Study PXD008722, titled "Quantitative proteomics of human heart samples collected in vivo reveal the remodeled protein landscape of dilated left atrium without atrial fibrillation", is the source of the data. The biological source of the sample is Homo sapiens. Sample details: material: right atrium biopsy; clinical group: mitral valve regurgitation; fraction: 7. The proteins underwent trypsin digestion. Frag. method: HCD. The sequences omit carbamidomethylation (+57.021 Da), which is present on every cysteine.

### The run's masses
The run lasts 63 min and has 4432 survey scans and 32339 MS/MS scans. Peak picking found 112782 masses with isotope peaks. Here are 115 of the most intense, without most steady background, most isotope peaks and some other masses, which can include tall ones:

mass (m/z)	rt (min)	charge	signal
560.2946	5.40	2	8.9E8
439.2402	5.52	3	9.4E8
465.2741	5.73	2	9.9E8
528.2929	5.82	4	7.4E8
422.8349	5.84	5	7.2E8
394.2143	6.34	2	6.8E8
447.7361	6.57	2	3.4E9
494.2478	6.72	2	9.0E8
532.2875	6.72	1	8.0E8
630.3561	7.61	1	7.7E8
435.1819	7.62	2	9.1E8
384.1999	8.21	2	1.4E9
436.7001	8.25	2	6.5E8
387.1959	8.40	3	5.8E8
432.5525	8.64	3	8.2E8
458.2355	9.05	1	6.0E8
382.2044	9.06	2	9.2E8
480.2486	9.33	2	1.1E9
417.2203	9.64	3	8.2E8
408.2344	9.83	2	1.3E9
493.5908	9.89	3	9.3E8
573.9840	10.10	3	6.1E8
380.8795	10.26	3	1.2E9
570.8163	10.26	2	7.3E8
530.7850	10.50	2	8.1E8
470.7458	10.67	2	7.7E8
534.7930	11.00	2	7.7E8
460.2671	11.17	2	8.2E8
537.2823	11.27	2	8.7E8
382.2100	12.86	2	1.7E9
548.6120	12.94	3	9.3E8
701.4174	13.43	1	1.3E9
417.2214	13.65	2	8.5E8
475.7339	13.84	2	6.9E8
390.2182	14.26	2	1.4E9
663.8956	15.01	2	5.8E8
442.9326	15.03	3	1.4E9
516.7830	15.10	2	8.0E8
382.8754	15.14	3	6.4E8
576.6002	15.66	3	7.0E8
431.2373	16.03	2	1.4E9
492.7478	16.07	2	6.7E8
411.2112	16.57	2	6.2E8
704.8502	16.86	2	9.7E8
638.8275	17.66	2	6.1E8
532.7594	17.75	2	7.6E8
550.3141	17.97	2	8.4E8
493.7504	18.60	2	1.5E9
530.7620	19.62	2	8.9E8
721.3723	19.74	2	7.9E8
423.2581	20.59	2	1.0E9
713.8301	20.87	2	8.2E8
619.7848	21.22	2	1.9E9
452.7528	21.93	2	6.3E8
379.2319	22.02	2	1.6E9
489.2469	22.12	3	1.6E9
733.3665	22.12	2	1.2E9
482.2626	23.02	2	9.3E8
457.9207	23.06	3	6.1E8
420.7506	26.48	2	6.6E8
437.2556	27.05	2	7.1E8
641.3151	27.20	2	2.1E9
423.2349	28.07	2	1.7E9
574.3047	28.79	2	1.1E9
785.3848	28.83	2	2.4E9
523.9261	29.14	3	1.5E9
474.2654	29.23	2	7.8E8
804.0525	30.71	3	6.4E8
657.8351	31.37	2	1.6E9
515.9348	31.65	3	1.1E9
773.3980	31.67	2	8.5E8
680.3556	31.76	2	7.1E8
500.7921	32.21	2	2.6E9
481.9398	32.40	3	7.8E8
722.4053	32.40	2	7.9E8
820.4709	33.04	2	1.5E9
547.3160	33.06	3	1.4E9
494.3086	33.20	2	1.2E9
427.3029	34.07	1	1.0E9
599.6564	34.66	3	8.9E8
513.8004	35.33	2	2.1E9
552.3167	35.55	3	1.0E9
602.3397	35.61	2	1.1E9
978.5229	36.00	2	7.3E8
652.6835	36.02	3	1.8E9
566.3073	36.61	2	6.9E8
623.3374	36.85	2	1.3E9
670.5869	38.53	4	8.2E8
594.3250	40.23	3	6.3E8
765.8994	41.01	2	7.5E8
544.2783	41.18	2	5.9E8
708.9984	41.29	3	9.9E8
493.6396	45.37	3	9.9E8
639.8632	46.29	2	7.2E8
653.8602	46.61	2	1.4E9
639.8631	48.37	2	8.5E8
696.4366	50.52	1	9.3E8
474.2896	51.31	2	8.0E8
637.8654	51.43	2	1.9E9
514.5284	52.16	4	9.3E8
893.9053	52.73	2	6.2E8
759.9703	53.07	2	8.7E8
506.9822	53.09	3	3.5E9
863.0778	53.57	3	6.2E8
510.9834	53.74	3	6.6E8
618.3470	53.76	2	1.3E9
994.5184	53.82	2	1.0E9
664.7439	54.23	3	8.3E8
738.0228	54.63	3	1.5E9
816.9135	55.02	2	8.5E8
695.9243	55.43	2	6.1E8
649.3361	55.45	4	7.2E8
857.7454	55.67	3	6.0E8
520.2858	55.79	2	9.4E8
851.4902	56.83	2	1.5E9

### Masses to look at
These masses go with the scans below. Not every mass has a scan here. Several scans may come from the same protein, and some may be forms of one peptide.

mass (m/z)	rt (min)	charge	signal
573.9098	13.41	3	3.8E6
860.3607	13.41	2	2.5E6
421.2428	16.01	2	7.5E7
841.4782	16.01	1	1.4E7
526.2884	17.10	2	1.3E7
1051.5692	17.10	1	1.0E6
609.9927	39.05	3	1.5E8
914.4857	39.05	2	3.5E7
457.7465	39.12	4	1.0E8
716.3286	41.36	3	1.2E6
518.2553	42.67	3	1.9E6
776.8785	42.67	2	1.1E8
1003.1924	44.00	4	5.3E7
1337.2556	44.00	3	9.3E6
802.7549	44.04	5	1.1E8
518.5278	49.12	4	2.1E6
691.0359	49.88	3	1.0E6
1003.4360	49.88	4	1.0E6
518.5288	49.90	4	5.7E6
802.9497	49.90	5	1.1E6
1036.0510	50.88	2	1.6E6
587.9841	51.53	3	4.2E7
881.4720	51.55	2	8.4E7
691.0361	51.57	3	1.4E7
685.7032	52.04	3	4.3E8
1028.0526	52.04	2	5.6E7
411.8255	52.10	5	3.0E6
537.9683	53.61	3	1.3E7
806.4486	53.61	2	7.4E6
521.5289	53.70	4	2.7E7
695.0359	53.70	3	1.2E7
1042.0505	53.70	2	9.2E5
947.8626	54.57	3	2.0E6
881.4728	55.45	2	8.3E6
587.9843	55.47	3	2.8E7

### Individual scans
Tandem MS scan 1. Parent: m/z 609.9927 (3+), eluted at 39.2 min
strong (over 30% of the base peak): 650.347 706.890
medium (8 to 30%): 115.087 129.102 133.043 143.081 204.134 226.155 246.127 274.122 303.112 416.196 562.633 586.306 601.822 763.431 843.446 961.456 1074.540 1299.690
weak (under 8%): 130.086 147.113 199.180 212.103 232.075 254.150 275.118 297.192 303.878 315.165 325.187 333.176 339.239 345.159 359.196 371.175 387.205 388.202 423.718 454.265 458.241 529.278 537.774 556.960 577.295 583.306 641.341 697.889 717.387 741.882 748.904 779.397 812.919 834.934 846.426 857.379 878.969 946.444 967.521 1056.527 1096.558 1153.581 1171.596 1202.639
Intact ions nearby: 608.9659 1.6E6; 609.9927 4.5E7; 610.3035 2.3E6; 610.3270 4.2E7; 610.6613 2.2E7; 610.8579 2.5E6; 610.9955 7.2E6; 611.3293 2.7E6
Fragment matches: y1 = 147.113; y2 = 204.134; y3 = 333.176; y6 = 717.387; y6^2+ = 359.196; y7 = 846.426; y7^2+ = 423.718; y8 = 961.456; y9 = 1074.540; y9^2+ = 537.774; y10 = 1202.639; y10^2+ = 601.822; y11 = 1299.690; y11^2+ = 650.347; y12^2+ = 706.890; y13^2+ = 763.431; y14^2+ = 843.446; y14^3+ = 562.633; y15^2+ = 878.969; b2 = 143.081; b3 = 303.112; b4 = 416.196; b5 = 529.278; b14^2+ = 812.919; y1-H2O = 129.102; y1-NH3 = 130.086; y3-H2O = 315.165; y9-H2O = 1056.527; y11-H2O^2+ = 641.341; y12-H2O^2+ = 697.889; y14-NH3^2+ = 834.934; a2 = 115.087; a3 = 275.118; a4 = 388.202; internal-PK = 226.155; internal-AC = 232.075; internal-CL-CO = 246.127; internal-CL = 274.122; internal-LPK = 339.239; internal-ACL = 345.159; internal-CLL = 387.205; internal-PKLD = 454.265; internal-ACLL = 458.241; internal-PKLDE = 583.306; immonium C(cam) = 133.043
Putative IDs: {"AACLLPKLDELRDEGK": 0.99}
Source protein: Albumin (ALB, P02768)

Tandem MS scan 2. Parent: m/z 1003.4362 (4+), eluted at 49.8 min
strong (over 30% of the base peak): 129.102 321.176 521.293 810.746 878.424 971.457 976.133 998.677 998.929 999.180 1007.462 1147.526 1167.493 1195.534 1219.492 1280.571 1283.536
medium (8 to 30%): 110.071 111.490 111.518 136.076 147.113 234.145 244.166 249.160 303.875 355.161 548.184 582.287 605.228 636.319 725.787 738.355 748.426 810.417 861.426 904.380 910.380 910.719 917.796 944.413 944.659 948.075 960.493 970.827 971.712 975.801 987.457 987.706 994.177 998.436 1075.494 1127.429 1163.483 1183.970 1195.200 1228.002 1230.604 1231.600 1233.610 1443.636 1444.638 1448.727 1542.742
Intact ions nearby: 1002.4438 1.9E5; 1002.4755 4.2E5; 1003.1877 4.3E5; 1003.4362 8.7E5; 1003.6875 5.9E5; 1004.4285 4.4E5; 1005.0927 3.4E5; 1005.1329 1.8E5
Fragment matches: y1 = 147.113; y2 = 234.145; y3 = 321.176; y5 = 521.293; y6 = 636.319; y8 = 878.424; y9 = 1007.462; y10 = 1167.493; y11 = 1280.571; y12 = 1443.636; y17^2+ = 971.457; y28^3+ = 1075.494; y1-H2O = 129.102; precursor-H2O^4+ = 998.929; precursor-NH3^4+ = 999.180; immonium H = 110.071; immonium Y = 136.076; y12 13C = 1444.638
Putative IDs: {"VHTECCHGDLLECADDR[+0.9840]ADLAKYICENQDSISSK": 0.30}
Source protein: Albumin (ALB, P02768), if the peptide is right

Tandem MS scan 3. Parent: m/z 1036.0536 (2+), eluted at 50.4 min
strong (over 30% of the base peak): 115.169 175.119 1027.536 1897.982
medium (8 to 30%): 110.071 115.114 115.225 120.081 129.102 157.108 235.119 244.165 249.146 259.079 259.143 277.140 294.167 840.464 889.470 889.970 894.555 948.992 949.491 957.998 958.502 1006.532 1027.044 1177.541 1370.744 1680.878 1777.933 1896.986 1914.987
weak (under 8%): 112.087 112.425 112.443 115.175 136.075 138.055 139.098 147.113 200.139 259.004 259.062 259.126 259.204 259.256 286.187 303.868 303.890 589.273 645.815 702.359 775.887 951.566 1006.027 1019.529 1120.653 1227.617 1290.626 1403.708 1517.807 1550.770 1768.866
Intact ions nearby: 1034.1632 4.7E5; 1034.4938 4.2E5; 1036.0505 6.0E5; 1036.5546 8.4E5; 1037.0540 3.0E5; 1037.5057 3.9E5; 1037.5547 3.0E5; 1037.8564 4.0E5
Fragment matches: y1 = 175.119; y7 = 894.555; y11 = 1370.744; y12 = 1517.807; y13 = 1680.878; y14 = 1777.933; y14^2+ = 889.470; y15 = 1914.987; y15^2+ = 957.998; b2 = 294.167; b9 = 1177.541; b9^2+ = 589.273; b10 = 1290.626; b10^2+ = 645.815; b11 = 1403.708; b11^2+ = 702.359; b12 = 1550.770; b12^2+ = 775.887; b15 = 1896.986; b15^2+ = 948.992; y1-H2O = 157.108; y2-NH3 = 286.187; y15-NH3^2+ = 949.491; b2-NH3 = 277.140; precursor-H2O^2+ = 1027.044; precursor-NH3^2+ = 1027.536; internal-AK = 200.139; internal-HP = 235.119; immonium H = 110.071; immonium R-NH3 = 112.087; immonium F = 120.081; immonium Y = 136.075; y14^2+ 13C = 889.970; y15^2+ 13C = 958.502; b15 13C = 1897.982
Putative IDs: {"RHPYFYAP[+15.9949]ELLFFAKR": 0.25}
Source protein: Albumin (ALB, P02768), if the peptide is right

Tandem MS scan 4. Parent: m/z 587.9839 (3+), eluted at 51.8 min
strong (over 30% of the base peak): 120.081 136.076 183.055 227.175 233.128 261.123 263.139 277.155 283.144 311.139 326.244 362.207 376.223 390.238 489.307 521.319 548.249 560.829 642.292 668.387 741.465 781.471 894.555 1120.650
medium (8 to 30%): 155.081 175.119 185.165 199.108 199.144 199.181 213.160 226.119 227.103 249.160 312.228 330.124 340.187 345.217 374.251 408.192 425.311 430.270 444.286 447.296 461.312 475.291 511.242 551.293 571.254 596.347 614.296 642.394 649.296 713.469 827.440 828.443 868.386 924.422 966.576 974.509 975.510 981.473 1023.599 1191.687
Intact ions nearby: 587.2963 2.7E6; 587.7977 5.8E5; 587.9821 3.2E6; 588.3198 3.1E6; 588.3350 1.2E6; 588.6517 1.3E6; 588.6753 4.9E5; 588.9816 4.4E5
Fragment matches: y1 = 175.119; y3 = 374.251; y4 = 521.319; y5 = 668.387; y6 = 781.471; y7 = 894.555; y8 = 1023.599; y9 = 1120.650; y9^2+ = 560.829; y10 = 1191.687; y10^2+ = 596.347; b2 = 261.123; b3 = 408.192; b4 = 571.254; b5 = 642.292; b7 = 868.386; b8 = 981.473; a2 = 233.128; a5 = 614.296; internal-PE-CO = 199.108; internal-LL-CO = 199.181; internal-PE = 227.103; internal-LL = 227.175; internal-YF-CO = 283.144; internal-YF = 311.139; internal-PEL = 340.187; immonium F = 120.081; immonium Y = 136.076
Putative IDs: {"PYFYAPELLFFAKR": 0.99}
Source protein: Albumin (ALB, P02768)

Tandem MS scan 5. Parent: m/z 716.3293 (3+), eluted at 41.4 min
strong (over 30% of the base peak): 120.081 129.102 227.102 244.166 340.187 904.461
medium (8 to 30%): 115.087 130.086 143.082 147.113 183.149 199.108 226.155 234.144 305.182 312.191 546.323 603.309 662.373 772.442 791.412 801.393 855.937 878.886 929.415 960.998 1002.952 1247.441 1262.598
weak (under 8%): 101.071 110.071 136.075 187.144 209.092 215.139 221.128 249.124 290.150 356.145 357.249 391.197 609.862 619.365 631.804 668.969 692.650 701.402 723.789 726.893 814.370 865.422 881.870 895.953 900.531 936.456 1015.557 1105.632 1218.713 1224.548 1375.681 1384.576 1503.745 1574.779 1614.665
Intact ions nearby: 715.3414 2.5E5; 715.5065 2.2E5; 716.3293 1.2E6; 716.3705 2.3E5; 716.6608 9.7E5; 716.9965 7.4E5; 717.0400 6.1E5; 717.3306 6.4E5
Fragment matches: y1 = 147.113; y2 = 244.166; y3 = 357.249; y6 = 701.402; y7 = 772.442; y8 = 900.531; y9 = 1015.557; y15^2+ = 878.886; y16^2+ = 929.415; y17^2+ = 1002.952; y17^3+ = 668.969; y18^3+ = 692.650; b2 = 143.082; b3 = 290.150; b4 = 391.197; b11 = 1247.441; b13^2+ = 723.789; y1-H2O = 129.102; y1-NH3 = 130.086; y2-H2O = 226.155; a2 = 115.087; immonium Q = 101.071; immonium F = 120.081
Putative IDs: {"AAFTECCQAADKAACLLPK with a sodium ion in place of a proton (+21.982 Da) (unlocalised)": 0.90}
Source protein: Albumin (ALB, P02768)

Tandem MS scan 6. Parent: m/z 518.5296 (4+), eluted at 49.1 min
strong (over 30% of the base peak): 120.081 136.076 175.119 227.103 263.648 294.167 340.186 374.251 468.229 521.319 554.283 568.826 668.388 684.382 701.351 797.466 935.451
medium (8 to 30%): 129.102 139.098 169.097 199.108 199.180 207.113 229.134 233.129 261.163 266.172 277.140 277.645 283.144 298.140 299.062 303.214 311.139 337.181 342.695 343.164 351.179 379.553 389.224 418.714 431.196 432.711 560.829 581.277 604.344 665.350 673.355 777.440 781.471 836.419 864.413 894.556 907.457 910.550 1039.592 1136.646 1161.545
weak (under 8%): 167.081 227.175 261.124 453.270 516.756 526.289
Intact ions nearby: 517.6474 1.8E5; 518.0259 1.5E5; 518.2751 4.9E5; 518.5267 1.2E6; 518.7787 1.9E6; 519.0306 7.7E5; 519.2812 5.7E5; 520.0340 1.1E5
Fragment matches: no ion series assigned
Putative IDs: unknown

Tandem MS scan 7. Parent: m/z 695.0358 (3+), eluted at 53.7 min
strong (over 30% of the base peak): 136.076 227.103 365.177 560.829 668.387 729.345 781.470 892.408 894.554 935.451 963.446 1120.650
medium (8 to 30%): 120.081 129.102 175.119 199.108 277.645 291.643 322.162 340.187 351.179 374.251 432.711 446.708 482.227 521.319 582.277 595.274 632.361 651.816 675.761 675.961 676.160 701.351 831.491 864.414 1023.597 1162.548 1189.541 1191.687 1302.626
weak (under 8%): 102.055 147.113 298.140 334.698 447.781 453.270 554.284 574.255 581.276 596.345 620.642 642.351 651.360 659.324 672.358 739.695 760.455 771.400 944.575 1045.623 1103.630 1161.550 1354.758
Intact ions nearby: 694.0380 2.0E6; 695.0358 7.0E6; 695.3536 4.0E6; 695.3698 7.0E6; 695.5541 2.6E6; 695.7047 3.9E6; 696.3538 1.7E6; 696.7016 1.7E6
Against scan 4, the neutral mass is about 321.16 Da heavier. Recurring here: scan 4's y5, y6, y7, y8, y9, y9^2+, y10 and y10^2+. Shifted by that mass: that scan's b2 to 582.277 (b4 here), b3 to 729.345 (b5 here), b4 to 892.408 (b6 here), b5 to 963.446 (b7 here), b7 to 1189.541 (b9 here).
Fragment matches: y1 = 175.119; y3 = 374.251; y4 = 521.319; y5 = 668.387; y5^2+ = 334.698; y6 = 781.470; y7 = 894.554; y7^2+ = 447.781; y8 = 1023.597; y9 = 1120.650; y9^2+ = 560.829; y10 = 1191.687; y10^2+ = 596.345; y11 = 1354.758; b2 = 322.162; b4 = 582.277; b4^2+ = 291.643; b5 = 729.345; b5^2+ = 365.177; b6 = 892.408; b6^2+ = 446.708; b7 = 963.446; b7^2+ = 482.227; b9 = 1189.541; b9^2+ = 595.274; b10 = 1302.626; b10^2+ = 651.816; y5-NH3 = 651.360; y9-NH3 = 1103.630; a4 = 554.284; a5 = 701.351; a6 = 864.414; a7 = 935.451; a9 = 1161.550; internal-PE-CO = 199.108; internal-PE = 227.103; internal-APE = 298.140; internal-PEL = 340.187; internal-PELL = 453.270; immonium E = 102.055; immonium F = 120.081; immonium Y = 136.076; a9 13C = 1162.548
Putative IDs: {"[+27.9949]-RHPYFYAPELLFFAKR": 0.85}
Source protein: Albumin (ALB, P02768)

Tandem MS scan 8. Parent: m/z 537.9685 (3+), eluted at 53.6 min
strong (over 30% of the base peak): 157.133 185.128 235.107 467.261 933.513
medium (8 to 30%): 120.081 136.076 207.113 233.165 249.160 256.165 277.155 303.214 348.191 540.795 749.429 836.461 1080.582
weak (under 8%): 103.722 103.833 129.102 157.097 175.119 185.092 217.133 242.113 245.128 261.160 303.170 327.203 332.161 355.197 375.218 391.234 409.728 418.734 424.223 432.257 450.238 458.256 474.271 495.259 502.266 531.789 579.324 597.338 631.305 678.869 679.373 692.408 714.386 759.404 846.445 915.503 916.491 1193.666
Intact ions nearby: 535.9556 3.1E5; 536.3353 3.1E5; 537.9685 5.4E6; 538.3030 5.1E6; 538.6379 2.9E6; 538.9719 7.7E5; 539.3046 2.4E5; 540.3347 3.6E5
Fragment matches: y1 = 175.119; y2 = 303.214; y3 = 432.257; y4 = 579.324; y5 = 692.408; y6 = 749.429; y6^2+ = 375.218; y7 = 836.461; y7^2+ = 418.734; y8 = 933.513; y8^2+ = 467.261; y9 = 1080.582; y9^2+ = 540.795; y10 = 1193.666; y10^2+ = 597.338; y11^2+ = 678.869; y12^2+ = 714.386; b2 = 185.128; b3 = 256.165; y7-H2O^2+ = 409.728; y8-H2O = 915.503; y8-NH3 = 916.491; y8-H2O^2+ = 458.256; y9-H2O^2+ = 531.789; a2 = 157.133; internal-PS-CO = 157.097; internal-PS = 185.092; internal-AY-CO = 207.113; internal-FP-CO = 217.133; internal-LF-CO = 233.165; internal-AY = 235.107; internal-PSG = 242.113; internal-FP = 245.128; internal-YL-CO = 249.160; internal-LF = 261.160; internal-YL = 277.155; internal-FPS = 332.161; internal-IAY = 348.191; internal-PSGL = 355.197; internal-YLF = 424.223; internal-AYLF = 495.259; internal-PSGLF = 502.266; internal-PSGLFE = 631.305; immonium F = 120.081; immonium Y = 136.076; y11^2+ 13C = 679.373
Putative IDs: {"AIAYLFPSGLFEKR": 0.99}
Source protein: Small ribosomal subunit protein uS9m (MRPS9, P82933)

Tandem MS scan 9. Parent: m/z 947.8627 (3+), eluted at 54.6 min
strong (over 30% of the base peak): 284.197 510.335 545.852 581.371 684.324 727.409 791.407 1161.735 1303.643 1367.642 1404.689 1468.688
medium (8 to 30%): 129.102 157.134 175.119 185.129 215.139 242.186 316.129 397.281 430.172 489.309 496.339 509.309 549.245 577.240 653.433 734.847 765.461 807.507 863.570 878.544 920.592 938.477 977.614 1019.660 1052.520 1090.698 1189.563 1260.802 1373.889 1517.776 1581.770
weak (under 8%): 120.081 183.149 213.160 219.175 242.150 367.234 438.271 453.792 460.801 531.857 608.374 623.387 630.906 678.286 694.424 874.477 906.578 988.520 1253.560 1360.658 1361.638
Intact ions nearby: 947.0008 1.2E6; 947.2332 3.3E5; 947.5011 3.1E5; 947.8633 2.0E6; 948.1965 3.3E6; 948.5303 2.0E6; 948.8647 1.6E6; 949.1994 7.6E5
Fragment matches: y1 = 175.119; y7 = 791.407; y8 = 938.477; y9 = 1052.520; y11 = 1367.642; y11^2+ = 684.324; y12 = 1468.688; y12^2+ = 734.847; y13 = 1581.770; b2 = 185.129; b3 = 284.197; b4 = 397.281; b6 = 653.433; b8 = 863.570; b9 = 920.592; b9^2+ = 460.801; b10 = 1019.660; b10^2+ = 510.335; b11 = 1090.698; b11^2+ = 545.852; b12 = 1161.735; b12^2+ = 581.371; b13 = 1260.802; b13^2+ = 630.906; b14 = 1373.889; y7-CH4SO = 727.409; y8-CH4SO = 874.477; y9-CH4SO = 988.520; y10-NH3 = 1253.560; y11-CH4SO = 1303.643; y12-CH4SO = 1404.689; y13-CH4SO = 1517.776; b7-NH3^2+ = 367.234; a2 = 157.134; internal-LV = 213.160; internal-IT = 215.139; internal-VAA = 242.150; internal-LK = 242.186; internal-PW[+31.9898] = 316.129; internal-PW[+31.9898]N = 430.172; internal-PIGVA = 438.271; internal-PIGVAA = 509.309; internal-PW[+31.9898]NF = 577.240; immonium F = 120.081
Putative IDs: {"ALVLKQPIGVAAVITPW[+31.9898]NFPSAM[+15.9949]ITR": 0.85}
Source protein: Succinate-semialdehyde dehydrogenase, mitochondrial (ALDH5A1, P51649)

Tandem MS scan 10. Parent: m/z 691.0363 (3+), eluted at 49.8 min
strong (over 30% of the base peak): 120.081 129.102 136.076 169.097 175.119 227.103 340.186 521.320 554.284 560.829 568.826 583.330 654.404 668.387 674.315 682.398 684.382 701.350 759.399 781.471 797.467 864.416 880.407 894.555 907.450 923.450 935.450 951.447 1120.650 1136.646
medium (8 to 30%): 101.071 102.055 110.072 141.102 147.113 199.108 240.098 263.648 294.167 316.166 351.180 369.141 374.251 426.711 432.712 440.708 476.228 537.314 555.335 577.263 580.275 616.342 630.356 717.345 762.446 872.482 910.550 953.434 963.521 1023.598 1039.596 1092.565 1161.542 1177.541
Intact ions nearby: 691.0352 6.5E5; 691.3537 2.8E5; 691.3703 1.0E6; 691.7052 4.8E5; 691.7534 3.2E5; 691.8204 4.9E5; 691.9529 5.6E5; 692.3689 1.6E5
Fragment matches: y1 = 175.119; y3 = 374.251; y4 = 521.320; y5 = 668.387; y6 = 781.471; y7 = 894.555; y8 = 1023.598; y9 = 1136.646; y9^2+ = 568.826; b2 = 294.167; b4 = 554.284; b5 = 701.350; b5^2+ = 351.180; b6 = 864.416; b6^2+ = 432.712; b7 = 935.450; b9 = 1177.541; b9-H2O^2+ = 580.275; immonium E = 102.055; immonium H = 110.072; immonium F = 120.081; immonium Y = 136.076
Putative IDs: {"RHPYFYAP[+15.9949]ELLFFAKR": 0.40}
Source protein: Albumin (ALB, P02768), if the peptide is right

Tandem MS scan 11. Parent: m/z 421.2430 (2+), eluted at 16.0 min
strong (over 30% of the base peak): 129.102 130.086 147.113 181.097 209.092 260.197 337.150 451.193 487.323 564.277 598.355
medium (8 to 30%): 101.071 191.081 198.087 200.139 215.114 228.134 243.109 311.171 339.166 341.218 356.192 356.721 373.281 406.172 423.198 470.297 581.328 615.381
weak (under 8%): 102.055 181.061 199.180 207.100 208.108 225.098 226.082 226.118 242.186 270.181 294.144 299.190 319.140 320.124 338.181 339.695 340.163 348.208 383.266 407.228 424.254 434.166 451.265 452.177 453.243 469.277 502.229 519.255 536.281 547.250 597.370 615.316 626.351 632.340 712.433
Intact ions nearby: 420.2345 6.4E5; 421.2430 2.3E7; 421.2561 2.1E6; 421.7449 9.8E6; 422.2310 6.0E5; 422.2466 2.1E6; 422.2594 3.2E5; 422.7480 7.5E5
Fragment matches: y1 = 147.113; y2 = 260.197; y3 = 373.281; y4 = 487.323; y5 = 615.381; y6 = 712.433; y6^2+ = 356.721; y1-H2O = 129.102; y1-NH3 = 130.086; y2-H2O = 242.186; y4-NH3 = 470.297; y5-NH3 = 598.355; y6-NH3^2+ = 348.208; b2-H2O = 209.092; b3-H2O = 337.150; b4-H2O = 451.193; b4-NH3 = 452.177; b5-H2O = 564.277; a1 = 102.055; internal-NL-CO = 200.139; internal-QN-CO = 215.114; internal-PQ = 226.118; internal-NL = 228.134; internal-QN = 243.109; internal-PQN = 340.163; internal-NLI = 341.218; internal-QNL = 356.192; internal-PQNL = 453.243; internal-QNLI = 469.277; immonium Q = 101.071
Putative IDs: {"EPQNLIK": 0.99}
Source protein: Albumin (ALB, P02768)

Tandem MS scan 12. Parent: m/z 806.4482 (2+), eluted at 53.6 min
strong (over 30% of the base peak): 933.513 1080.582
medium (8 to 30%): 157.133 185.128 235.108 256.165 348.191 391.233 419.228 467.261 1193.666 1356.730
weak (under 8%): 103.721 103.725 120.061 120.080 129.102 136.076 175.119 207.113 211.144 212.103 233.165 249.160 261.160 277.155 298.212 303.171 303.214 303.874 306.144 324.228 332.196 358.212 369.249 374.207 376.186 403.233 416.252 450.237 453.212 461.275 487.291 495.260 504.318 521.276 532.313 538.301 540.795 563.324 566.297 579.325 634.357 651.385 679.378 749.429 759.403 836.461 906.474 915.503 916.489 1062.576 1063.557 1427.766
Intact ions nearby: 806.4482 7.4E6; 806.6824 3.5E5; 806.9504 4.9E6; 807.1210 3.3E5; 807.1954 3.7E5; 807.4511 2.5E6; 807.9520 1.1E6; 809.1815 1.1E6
Same neutral mass as scan 8, in a different charge state and at about the same time. Shared peaks include scan 8's y4, y6, y7, y8, y8^2+, y9, y9^2+ and y10.
Fragment matches: y1 = 175.119; y2 = 303.214; y4 = 579.325; y6 = 749.429; y7 = 836.461; y8 = 933.513; y8^2+ = 467.261; y9 = 1080.582; y9^2+ = 540.795; y10 = 1193.666; y11 = 1356.730; y12 = 1427.766; b2 = 185.128; b3 = 256.165; b4 = 419.228; b5 = 532.313; b6 = 679.378; y8-H2O = 915.503; y8-NH3 = 916.489; y9-H2O = 1062.576; y9-NH3 = 1063.557; a2 = 157.133; a4 = 391.233; a5 = 504.318; a6 = 651.385; internal-AY-CO = 207.113; internal-LF-CO = 233.165; internal-AY = 235.108; internal-YL-CO = 249.160; internal-LF = 261.160; internal-YL = 277.155; internal-IAY = 348.191; internal-LFP = 358.212; internal-IAYL = 461.275; internal-AYLF = 495.260; internal-YLFP = 521.276; immonium F = 120.080; immonium Y = 136.076
Putative IDs: {"AIAYLFPSGLFEKR": 0.99}
Source protein: Small ribosomal subunit protein uS9m (MRPS9, P82933)

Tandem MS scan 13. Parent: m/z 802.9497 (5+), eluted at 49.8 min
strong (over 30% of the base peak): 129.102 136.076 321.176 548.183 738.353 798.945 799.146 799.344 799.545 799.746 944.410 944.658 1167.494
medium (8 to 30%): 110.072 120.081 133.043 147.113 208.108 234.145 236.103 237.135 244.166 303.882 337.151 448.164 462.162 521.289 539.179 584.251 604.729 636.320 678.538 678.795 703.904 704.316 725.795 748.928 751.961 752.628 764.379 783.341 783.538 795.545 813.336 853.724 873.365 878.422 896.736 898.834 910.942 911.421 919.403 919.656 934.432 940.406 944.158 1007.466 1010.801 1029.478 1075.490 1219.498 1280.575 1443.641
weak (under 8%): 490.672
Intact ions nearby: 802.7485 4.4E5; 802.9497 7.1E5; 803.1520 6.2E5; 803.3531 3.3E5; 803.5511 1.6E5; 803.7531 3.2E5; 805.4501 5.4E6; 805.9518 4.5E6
Fragment matches: y1 = 147.113; y2 = 234.145; y3 = 321.176; y5 = 521.289; y6 = 636.320; y7 = 764.379; y8 = 878.422; y9 = 1007.466; y10 = 1167.494; y10^2+ = 584.251; y11 = 1280.575; y12 = 1443.641; y19^3+ = 738.353; y22^3+ = 853.724; y23^3+ = 896.736; y24^3+ = 934.432; y27^3+ = 1029.478; b2 = 237.135; y1-H2O = 129.102; precursor-H2O^5+ = 799.146; precursor-NH3^5+ = 799.344; immonium H = 110.072; immonium C(cam) = 133.043; immonium Y = 136.076; precursor-NH3^5+ 13C = 799.545; precursor-NH3^5+ 13C2 = 799.746
Putative IDs: {"VHTECCHGDLLECADDRADLAKYICENQDSISSK as its M+1 isotope": 0.15, "VHTECCHGDLLECADDR[+0.9840]ADLAKYICENQDSISSK": 0.10}
Either deamidation, or the instrument picked a heavier isotope.
Source protein: Albumin (ALB, P02768), if the peptide is right

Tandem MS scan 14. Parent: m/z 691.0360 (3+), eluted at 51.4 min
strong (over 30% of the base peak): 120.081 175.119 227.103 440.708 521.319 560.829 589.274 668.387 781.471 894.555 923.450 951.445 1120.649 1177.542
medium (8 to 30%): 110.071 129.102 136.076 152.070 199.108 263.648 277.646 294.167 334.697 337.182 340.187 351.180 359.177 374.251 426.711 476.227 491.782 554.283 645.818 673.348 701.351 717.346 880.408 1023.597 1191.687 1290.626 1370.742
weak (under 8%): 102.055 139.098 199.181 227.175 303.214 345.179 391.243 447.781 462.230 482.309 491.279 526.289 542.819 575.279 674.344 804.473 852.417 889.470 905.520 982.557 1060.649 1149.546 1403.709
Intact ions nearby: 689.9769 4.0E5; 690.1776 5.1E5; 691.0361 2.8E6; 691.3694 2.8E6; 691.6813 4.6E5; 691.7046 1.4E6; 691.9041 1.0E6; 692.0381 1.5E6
Fragment matches: no ion series assigned
Putative IDs: no confident match

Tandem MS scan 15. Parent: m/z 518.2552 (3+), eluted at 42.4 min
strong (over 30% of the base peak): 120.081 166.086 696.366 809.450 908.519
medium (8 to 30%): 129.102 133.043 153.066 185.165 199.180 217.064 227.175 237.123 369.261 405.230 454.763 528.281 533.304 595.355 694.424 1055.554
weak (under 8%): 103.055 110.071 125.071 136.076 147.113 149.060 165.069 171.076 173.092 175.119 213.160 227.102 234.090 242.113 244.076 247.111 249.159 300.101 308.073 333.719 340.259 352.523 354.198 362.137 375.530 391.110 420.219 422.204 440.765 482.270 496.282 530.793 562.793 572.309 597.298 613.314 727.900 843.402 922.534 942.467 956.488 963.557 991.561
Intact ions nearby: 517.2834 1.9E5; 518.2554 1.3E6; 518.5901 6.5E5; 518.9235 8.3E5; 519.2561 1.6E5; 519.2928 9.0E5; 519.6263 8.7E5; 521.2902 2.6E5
Fragment matches: y1 = 166.086; y2 = 237.123; b2 = 213.160; b3 = 369.261; b5 = 595.355; b6 = 694.424; b7 = 809.450; b7^2+ = 405.230; b8 = 908.519; b8^2+ = 454.763; b9 = 1055.554; b9^2+ = 528.281; b9-CH4SO = 991.561; a2 = 185.165; internal-TA = 173.092; internal-PE = 227.102; internal-VM[+15.9949] = 247.111; internal-M[+15.9949]C = 308.073; internal-DVM[+15.9949] = 362.137; internal-VRPE = 482.270; immonium F = 120.081; immonium C(cam) = 133.043
Putative IDs: {"LVRPEVDVM[+15.9949]CTAF": 0.99}
Source protein: Albumin (ALB, P02768)

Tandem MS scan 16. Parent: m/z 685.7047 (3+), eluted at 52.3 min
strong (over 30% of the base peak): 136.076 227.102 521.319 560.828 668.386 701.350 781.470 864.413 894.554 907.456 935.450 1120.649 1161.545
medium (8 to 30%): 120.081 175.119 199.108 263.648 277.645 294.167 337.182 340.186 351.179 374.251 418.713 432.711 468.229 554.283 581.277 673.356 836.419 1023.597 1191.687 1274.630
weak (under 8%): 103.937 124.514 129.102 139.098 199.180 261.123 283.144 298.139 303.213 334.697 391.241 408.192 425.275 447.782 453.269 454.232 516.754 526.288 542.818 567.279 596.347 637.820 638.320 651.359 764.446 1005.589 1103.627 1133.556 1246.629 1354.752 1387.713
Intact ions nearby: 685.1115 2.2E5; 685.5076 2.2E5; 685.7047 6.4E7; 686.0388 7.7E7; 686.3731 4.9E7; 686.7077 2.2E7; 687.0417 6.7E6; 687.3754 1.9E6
Compared with scan 7, this peptide measures about 27.99 Da lighter. The peaks in common include scan 7's y7, y7^2+, y8, y9, y9^2+, y10, y10^2+ and y11. Moved by the same mass, divided by the ion's charge: scan 7's b2 to 294.167, b4 to 554.283, b4^2+ to 277.645, b5 to 701.350, b5^2+ to 351.179.
Fragment matches: y1 = 175.119; y2 = 303.213; y3 = 374.251; y4 = 521.319; y5 = 668.386; y5^2+ = 334.697; y6 = 781.470; y6^2+ = 391.241; y7 = 894.554; y7^2+ = 447.782; y8 = 1023.597; y9 = 1120.649; y9^2+ = 560.828; y10 = 1191.687; y10^2+ = 596.347; y11 = 1354.752; b2 = 294.167; b4 = 554.283; b4^2+ = 277.645; b5 = 701.350; b5^2+ = 351.179; b6 = 864.413; b6^2+ = 432.711; b7 = 935.450; b7^2+ = 468.229; b8^2+ = 516.754; b9 = 1161.545; b9^2+ = 581.277; b10 = 1274.630; b10^2+ = 637.820; b11 = 1387.713; y5-NH3 = 651.359; y6-NH3 = 764.446; y8-H2O = 1005.589; y9-NH3 = 1103.627; a4 = 526.288; a5 = 673.356; a6 = 836.419; a7 = 907.456; a9 = 1133.556; a10 = 1246.629; internal-PE-CO = 199.108; internal-PE = 227.102; internal-PY = 261.123; internal-APE = 298.139; internal-PEL = 340.186; internal-PYF = 408.192; internal-PELL = 453.269; immonium F = 120.081; immonium Y = 136.076; b10^2+ 13C = 638.320
Putative IDs: {"RHPYFYAPELLFFAKR": 0.99}
Source protein: Albumin (ALB, P02768)

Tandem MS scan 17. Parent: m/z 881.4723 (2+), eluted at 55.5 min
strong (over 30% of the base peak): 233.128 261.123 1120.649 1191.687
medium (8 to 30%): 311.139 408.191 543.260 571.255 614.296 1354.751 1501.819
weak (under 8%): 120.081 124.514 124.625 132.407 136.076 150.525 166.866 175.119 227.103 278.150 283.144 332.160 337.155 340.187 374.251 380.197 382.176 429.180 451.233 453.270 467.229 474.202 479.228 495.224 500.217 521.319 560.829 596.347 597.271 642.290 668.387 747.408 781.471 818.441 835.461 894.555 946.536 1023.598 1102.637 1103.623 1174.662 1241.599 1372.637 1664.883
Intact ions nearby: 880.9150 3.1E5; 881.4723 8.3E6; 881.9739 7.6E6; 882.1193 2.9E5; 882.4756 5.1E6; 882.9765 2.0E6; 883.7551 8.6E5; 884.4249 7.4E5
Same neutral mass as scan 4, in a different charge state, but 4 min later. Shared peaks include scan 4's y5, y6, y7, y8, y9, y9^2+, y10 and y10^2+.
Fragment matches: y1 = 175.119; y3 = 374.251; y4 = 521.319; y5 = 668.387; y6 = 781.471; y7 = 894.555; y8 = 1023.598; y9 = 1120.649; y9^2+ = 560.829; y10 = 1191.687; y10^2+ = 596.347; y11 = 1354.751; y12 = 1501.819; y13 = 1664.883; b2 = 261.123; b3 = 408.191; b4 = 571.255; b5 = 642.290; y9-H2O = 1102.637; y9-NH3 = 1103.623; y10-NH3 = 1174.662; a2 = 233.128; a3 = 380.197; a4 = 543.260; a5 = 614.296; internal-PE = 227.103; internal-YF-CO = 283.144; internal-YF = 311.139; internal-YAP = 332.160; internal-PEL = 340.187; internal-FYA = 382.176; internal-PELL = 453.270; internal-YFY = 474.202; internal-FYAP = 479.228; internal-PELLFF = 747.408; immonium F = 120.081; immonium Y = 136.076
Putative IDs: {"PYFYAPELLFFAKR": 0.99}
Source protein: Albumin (ALB, P02768)

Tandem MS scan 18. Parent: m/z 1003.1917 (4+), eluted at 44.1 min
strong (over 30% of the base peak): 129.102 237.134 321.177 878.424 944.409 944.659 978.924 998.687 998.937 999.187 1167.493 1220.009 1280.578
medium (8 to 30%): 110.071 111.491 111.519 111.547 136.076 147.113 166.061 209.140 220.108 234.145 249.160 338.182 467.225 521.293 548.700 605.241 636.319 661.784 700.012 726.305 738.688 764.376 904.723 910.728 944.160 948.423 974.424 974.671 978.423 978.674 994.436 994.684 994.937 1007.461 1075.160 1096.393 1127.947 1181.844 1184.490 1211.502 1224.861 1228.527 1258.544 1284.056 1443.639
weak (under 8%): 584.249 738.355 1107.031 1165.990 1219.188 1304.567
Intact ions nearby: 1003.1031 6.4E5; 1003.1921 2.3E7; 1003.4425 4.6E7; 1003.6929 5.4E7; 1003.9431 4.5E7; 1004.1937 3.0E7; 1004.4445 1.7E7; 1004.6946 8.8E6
Fragment matches: y1 = 147.113; y2 = 234.145; y3 = 321.177; y5 = 521.293; y6 = 636.319; y7 = 764.376; y8 = 878.424; y9 = 1007.461; y10 = 1167.493; y10^2+ = 584.249; y11 = 1280.578; y12 = 1443.639; y18^3+ = 700.012; y19^2+ = 1107.031; y19^3+ = 738.355; y28^3+ = 1075.160; y30^3+ = 1181.844; y31^3+ = 1224.861; y32^3+ = 1258.544; y32^4+ = 944.160; y33^4+ = 978.423; b2 = 237.134; b3 = 338.182; b4 = 467.225; b9 = 1096.393; b9^2+ = 548.700; b10^2+ = 605.241; b11^2+ = 661.784; b12^2+ = 726.305; b19^2+ = 1127.947; b20^2+ = 1184.490; b21^2+ = 1220.009; b22^2+ = 1284.056; b23^3+ = 910.728; b24^3+ = 948.423; y1-H2O = 129.102; b21-NH3^2+ = 1211.502; a2 = 209.140; precursor-H2O^4+ = 998.687; precursor-NH3^4+ = 998.937; immonium H = 110.071; immonium Y = 136.076; y19^3+ 13C = 738.688; y32^4+ 13C = 944.409; y32^4+ 13C2 = 944.659; y33^4+ 13C = 978.674; y33^4+ 13C2 = 978.924; precursor-NH3^4+ 13C = 999.187
Putative IDs: {"VHTECCHGDLLECADDRADLAKYICENQDSISSK": 0.99}
Source protein: Albumin (ALB, P02768)

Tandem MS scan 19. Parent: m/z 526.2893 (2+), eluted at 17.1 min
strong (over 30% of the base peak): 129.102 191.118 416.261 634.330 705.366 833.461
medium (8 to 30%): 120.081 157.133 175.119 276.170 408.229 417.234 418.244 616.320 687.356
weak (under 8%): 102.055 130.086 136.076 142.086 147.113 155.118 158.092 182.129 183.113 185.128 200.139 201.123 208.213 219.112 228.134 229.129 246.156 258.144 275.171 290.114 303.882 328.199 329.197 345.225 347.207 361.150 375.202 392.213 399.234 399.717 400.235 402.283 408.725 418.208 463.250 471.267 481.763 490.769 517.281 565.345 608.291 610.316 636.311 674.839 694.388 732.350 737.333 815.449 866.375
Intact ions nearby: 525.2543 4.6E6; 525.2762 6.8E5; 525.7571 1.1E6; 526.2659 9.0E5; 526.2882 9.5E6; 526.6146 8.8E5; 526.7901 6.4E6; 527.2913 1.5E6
Fragment matches: y1 = 175.119; y2 = 246.156; y3 = 345.225; y4 = 416.261; y5 = 634.330; y6 = 705.366; y7 = 833.461; y7^2+ = 417.234; y8^2+ = 490.769; b2 = 219.112; b3 = 347.207; b4 = 418.244; b5 = 636.311; y1-NH3 = 158.092; y2-NH3 = 229.129; y3-NH3 = 328.199; y4-NH3 = 399.234; y7-NH3^2+ = 408.725; b3-H2O = 329.197; b4-H2O = 400.235; a2 = 191.118; precursor-H2O^2+ = 517.281; internal-KA = 200.139; internal-FK = 276.170; internal-AW[+31.9898] = 290.114; internal-AW[+31.9898]A = 361.150; internal-KAW[+31.9898] = 418.208; immonium F = 120.081
Putative IDs: {"AFKAW[+31.9898]AVAR": 0.90}
Source protein: Albumin (ALB, P02768)

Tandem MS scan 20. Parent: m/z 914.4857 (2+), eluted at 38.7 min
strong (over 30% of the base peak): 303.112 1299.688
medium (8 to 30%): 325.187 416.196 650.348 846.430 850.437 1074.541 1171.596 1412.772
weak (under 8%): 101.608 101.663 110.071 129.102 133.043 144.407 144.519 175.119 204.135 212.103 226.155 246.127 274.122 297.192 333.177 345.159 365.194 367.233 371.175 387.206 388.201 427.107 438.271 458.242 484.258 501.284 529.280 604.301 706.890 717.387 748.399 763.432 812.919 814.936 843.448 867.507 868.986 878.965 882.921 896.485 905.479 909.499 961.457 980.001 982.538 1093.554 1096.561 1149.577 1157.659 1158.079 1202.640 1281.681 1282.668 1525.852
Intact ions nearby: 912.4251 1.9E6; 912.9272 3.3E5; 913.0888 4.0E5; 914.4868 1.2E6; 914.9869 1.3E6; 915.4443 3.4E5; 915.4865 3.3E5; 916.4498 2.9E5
Same neutral mass as scan 1, in a different charge state. Recurring here: that scan's y9, y10, y11, y11^2+, y12^2+, y13^2+, y14^2+ and y15^2+.
Fragment matches: y2 = 204.135; y3 = 333.177; y5 = 604.301; y6 = 717.387; y7 = 846.430; y8 = 961.457; y9 = 1074.541; y10 = 1202.640; y11 = 1299.688; y11^2+ = 650.348; y12 = 1412.772; y12^2+ = 706.890; y13 = 1525.852; y13^2+ = 763.432; y14^2+ = 843.448; y15^2+ = 878.965; b3 = 303.112; b4 = 416.196; b5 = 529.280; b8 = 867.507; b9 = 982.538; b13^2+ = 748.399; b14^2+ = 812.919; y1-H2O = 129.102; y11-H2O = 1281.681; y11-NH3 = 1282.668; a4 = 388.201; a5 = 501.284; precursor-H2O^2+ = 905.479; internal-PK = 226.155; internal-CL-CO = 246.127; internal-CL = 274.122; internal-ACL = 345.159; internal-CLL = 387.206; internal-ACLL = 458.242; internal-CLLP = 484.258; immonium C(cam) = 133.043
Putative IDs: {"AACLLPKLDELRDEGK": 0.99}
Source protein: Albumin (ALB, P02768)

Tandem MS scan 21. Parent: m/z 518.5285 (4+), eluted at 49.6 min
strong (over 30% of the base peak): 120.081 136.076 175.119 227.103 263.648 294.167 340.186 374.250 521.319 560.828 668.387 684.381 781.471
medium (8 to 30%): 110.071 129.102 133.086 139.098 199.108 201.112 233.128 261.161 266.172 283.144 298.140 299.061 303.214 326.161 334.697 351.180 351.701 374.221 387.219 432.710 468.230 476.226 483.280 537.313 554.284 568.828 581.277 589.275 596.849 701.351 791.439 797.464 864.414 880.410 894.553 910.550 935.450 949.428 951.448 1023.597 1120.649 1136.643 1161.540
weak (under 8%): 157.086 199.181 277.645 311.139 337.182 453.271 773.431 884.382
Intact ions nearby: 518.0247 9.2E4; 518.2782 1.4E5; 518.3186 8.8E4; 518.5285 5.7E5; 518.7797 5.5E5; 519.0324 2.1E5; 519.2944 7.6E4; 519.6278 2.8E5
Compared with scan 16, the neutral mass is about 15.99 Da heavier. Shared peaks include that scan's y2, y3, y4, y5, y5^2+, y6, y7 and y8. Moved by the same mass, divided by the ion's charge: that scan's b9^2+ to 589.275, y9 to 1136.643, y9^2+ to 568.828.
Fragment matches: y1 = 175.119; y2 = 303.214; y3 = 374.250; y4 = 521.319; y4^2+ = 261.161; y5 = 668.387; y5^2+ = 334.697; y6 = 781.471; y7 = 894.553; y8 = 1023.597; y9 = 1136.643; y9^2+ = 568.828; b2 = 294.167; b4 = 554.284; b4^2+ = 277.645; b5 = 701.351; b5^2+ = 351.180; b6 = 864.414; b6^2+ = 432.710; b7 = 935.450; b7^2+ = 468.230; b9^2+ = 589.275; a2 = 266.172; internal-YF-CO = 283.144; internal-YF = 311.139; immonium H = 110.071; immonium F = 120.081; immonium Y = 136.076
Putative IDs: {"RHPYFYAP[+15.9949]ELLFFAKR": 0.70}
Source protein: Albumin (ALB, P02768), if the peptide is right

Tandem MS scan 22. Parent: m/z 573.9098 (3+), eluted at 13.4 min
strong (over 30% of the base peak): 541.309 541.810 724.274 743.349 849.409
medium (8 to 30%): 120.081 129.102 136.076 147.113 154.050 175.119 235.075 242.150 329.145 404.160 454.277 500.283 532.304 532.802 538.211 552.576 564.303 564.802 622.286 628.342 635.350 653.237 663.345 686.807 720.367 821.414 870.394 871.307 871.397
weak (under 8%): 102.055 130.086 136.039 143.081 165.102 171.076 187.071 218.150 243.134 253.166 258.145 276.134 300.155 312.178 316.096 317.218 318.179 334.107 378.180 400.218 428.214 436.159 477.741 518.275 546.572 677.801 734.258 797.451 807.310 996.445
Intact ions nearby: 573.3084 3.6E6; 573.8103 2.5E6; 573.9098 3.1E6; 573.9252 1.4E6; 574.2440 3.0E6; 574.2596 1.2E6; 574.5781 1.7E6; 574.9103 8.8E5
Fragment matches: y1 = 147.113; y2 = 218.150; y3 = 378.180; y4 = 538.211; y5 = 653.237; y6 = 724.274; y7 = 871.307; y7^2+ = 436.159; b4 = 500.283; b5 = 663.345; b6 = 720.367; b7 = 849.409; b8 = 996.445; y1-H2O = 129.102; y1-NH3 = 130.086; y7-CH4SO = 807.310; y7-CH4SO^2+ = 404.160; b2-NH3 = 253.166; a5 = 635.350; a7 = 821.414; precursor-CH4SO^3+ = 552.576; internal-GEM[+15.9949]-H2O = 316.096; internal-GEM[+15.9949] = 334.107; immonium E = 102.055; immonium Y = 136.076
Putative IDs: {"LRETYGEM[+15.9949]ADCCAK": 0.99}
Source protein: Albumin (ALB, P02768)

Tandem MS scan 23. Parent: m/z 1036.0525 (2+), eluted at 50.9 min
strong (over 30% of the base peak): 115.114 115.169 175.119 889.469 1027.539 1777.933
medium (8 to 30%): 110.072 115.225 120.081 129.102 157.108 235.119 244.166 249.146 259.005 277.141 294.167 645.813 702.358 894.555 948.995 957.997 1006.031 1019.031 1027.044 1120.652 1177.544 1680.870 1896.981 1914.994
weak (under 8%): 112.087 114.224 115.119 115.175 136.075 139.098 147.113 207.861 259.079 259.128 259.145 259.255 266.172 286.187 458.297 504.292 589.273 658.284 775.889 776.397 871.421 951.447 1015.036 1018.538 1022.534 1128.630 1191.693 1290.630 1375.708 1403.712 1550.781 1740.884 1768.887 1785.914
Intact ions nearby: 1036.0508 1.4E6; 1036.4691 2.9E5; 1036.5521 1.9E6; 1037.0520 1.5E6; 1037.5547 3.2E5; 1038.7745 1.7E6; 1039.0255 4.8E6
Fragment matches: y1 = 175.119; y7 = 894.555; y9 = 1120.652; y10 = 1191.693; y14 = 1777.933; y14^2+ = 889.469; y15 = 1914.994; y15^2+ = 957.997; b2 = 294.167; b7 = 951.447; b9 = 1177.544; b9^2+ = 589.273; b10 = 1290.630; b10^2+ = 645.813; b11 = 1403.712; b11^2+ = 702.358; b12 = 1550.781; b12^2+ = 775.889; b14 = 1768.887; b15 = 1896.981; b15^2+ = 948.995; y1-H2O = 157.108; y2-NH3 = 286.187; y4-NH3 = 504.292; b2-NH3 = 277.141; a2 = 266.172; a11 = 1375.708; a14 = 1740.884; precursor-H2O^2+ = 1027.044; precursor-NH3^2+ = 1027.539; internal-P[+15.9949]YFYA = 658.284; immonium H = 110.072; immonium R-NH3 = 112.087; immonium F = 120.081; immonium Y = 136.075; b12^2+ 13C = 776.397
Putative IDs: {"RHP[+15.9949]YFYAPELLFFAKR": 0.40}
Source protein: Albumin (ALB, P02768), if the peptide is right

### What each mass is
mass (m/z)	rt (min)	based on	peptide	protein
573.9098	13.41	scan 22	LRETYGEM[+15.9949]ADCCAK	ALB
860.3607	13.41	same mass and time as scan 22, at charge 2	LRETYGEM[+15.9949]ADCCAK	ALB
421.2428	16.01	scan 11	EPQNLIK	ALB
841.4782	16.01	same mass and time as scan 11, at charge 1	EPQNLIK	ALB
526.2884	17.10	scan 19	AFKAW[+31.9898]AVAR	ALB
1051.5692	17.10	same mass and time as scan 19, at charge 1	AFKAW[+31.9898]AVAR	ALB
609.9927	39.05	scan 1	AACLLPKLDELRDEGK	ALB
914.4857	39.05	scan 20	AACLLPKLDELRDEGK	ALB
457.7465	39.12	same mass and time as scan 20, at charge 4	AACLLPKLDELRDEGK	ALB
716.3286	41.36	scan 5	AAFTECCQAADKAACLLPK, carrying a sodium ion in place of a proton (+21.982 Da) at an undetermined site	ALB
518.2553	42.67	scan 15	LVRPEVDVM[+15.9949]CTAF	ALB
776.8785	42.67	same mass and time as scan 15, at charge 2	LVRPEVDVM[+15.9949]CTAF	ALB
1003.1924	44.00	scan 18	VHTECCHGDLLECADDRADLAKYICENQDSISSK	ALB
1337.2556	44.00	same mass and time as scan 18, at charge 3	VHTECCHGDLLECADDRADLAKYICENQDSISSK	ALB
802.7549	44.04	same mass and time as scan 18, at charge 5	VHTECCHGDLLECADDRADLAKYICENQDSISSK	ALB
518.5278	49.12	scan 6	unknown	-
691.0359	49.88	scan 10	RHPYFYAP[+15.9949]ELLFFAKR (only a guess)	ALB, if the peptide is right
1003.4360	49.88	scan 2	VHTECCHGDLLECADDR[+0.9840]ADLAKYICENQDSISSK (only a guess)	ALB, if the peptide is right
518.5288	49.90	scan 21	RHPYFYAP[+15.9949]ELLFFAKR (uncertain)	ALB, if the peptide is right
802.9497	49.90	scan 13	VHTECCHGDLLECADDRADLAKYICENQDSISSK as its M+1 isotope (only a guess)	ALB, if the peptide is right
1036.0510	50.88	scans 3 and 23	RHP[+15.9949]YFYAPELLFFAKR (only a guess)	ALB, if the peptide is right
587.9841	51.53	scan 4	PYFYAPELLFFAKR	ALB
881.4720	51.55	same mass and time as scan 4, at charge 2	PYFYAPELLFFAKR	ALB
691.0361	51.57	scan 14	unknown	-
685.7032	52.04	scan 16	RHPYFYAPELLFFAKR	ALB
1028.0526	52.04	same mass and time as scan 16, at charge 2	RHPYFYAPELLFFAKR	ALB
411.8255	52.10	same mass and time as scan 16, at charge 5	RHPYFYAPELLFFAKR	ALB
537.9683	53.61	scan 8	AIAYLFPSGLFEKR	MRPS9
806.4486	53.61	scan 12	AIAYLFPSGLFEKR	MRPS9
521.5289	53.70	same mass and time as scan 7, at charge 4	[+27.9949]-RHPYFYAPELLFFAKR	ALB
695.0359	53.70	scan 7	[+27.9949]-RHPYFYAPELLFFAKR	ALB
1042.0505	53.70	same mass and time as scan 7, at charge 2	[+27.9949]-RHPYFYAPELLFFAKR	ALB
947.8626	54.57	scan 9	ALVLKQPIGVAAVITPW[+31.9898]NFPSAM[+15.9949]ITR	ALDH5A1
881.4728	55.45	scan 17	PYFYAPELLFFAKR	ALB
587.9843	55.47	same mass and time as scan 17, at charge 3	PYFYAPELLFFAKR	ALB

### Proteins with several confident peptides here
- Scans 1, 4, 5, 7, 11, 15, 16, 17, 18, 19, 20 and 22: 9 peptides of Albumin (ALB, P02768). These scans cover residues 104-117, 139-151, 169-184, 187-214, 234-242, 265-298 and 407-413 of its 609 residues. Scans 2, 3, 10, 13, 21 and 23 may belong here too.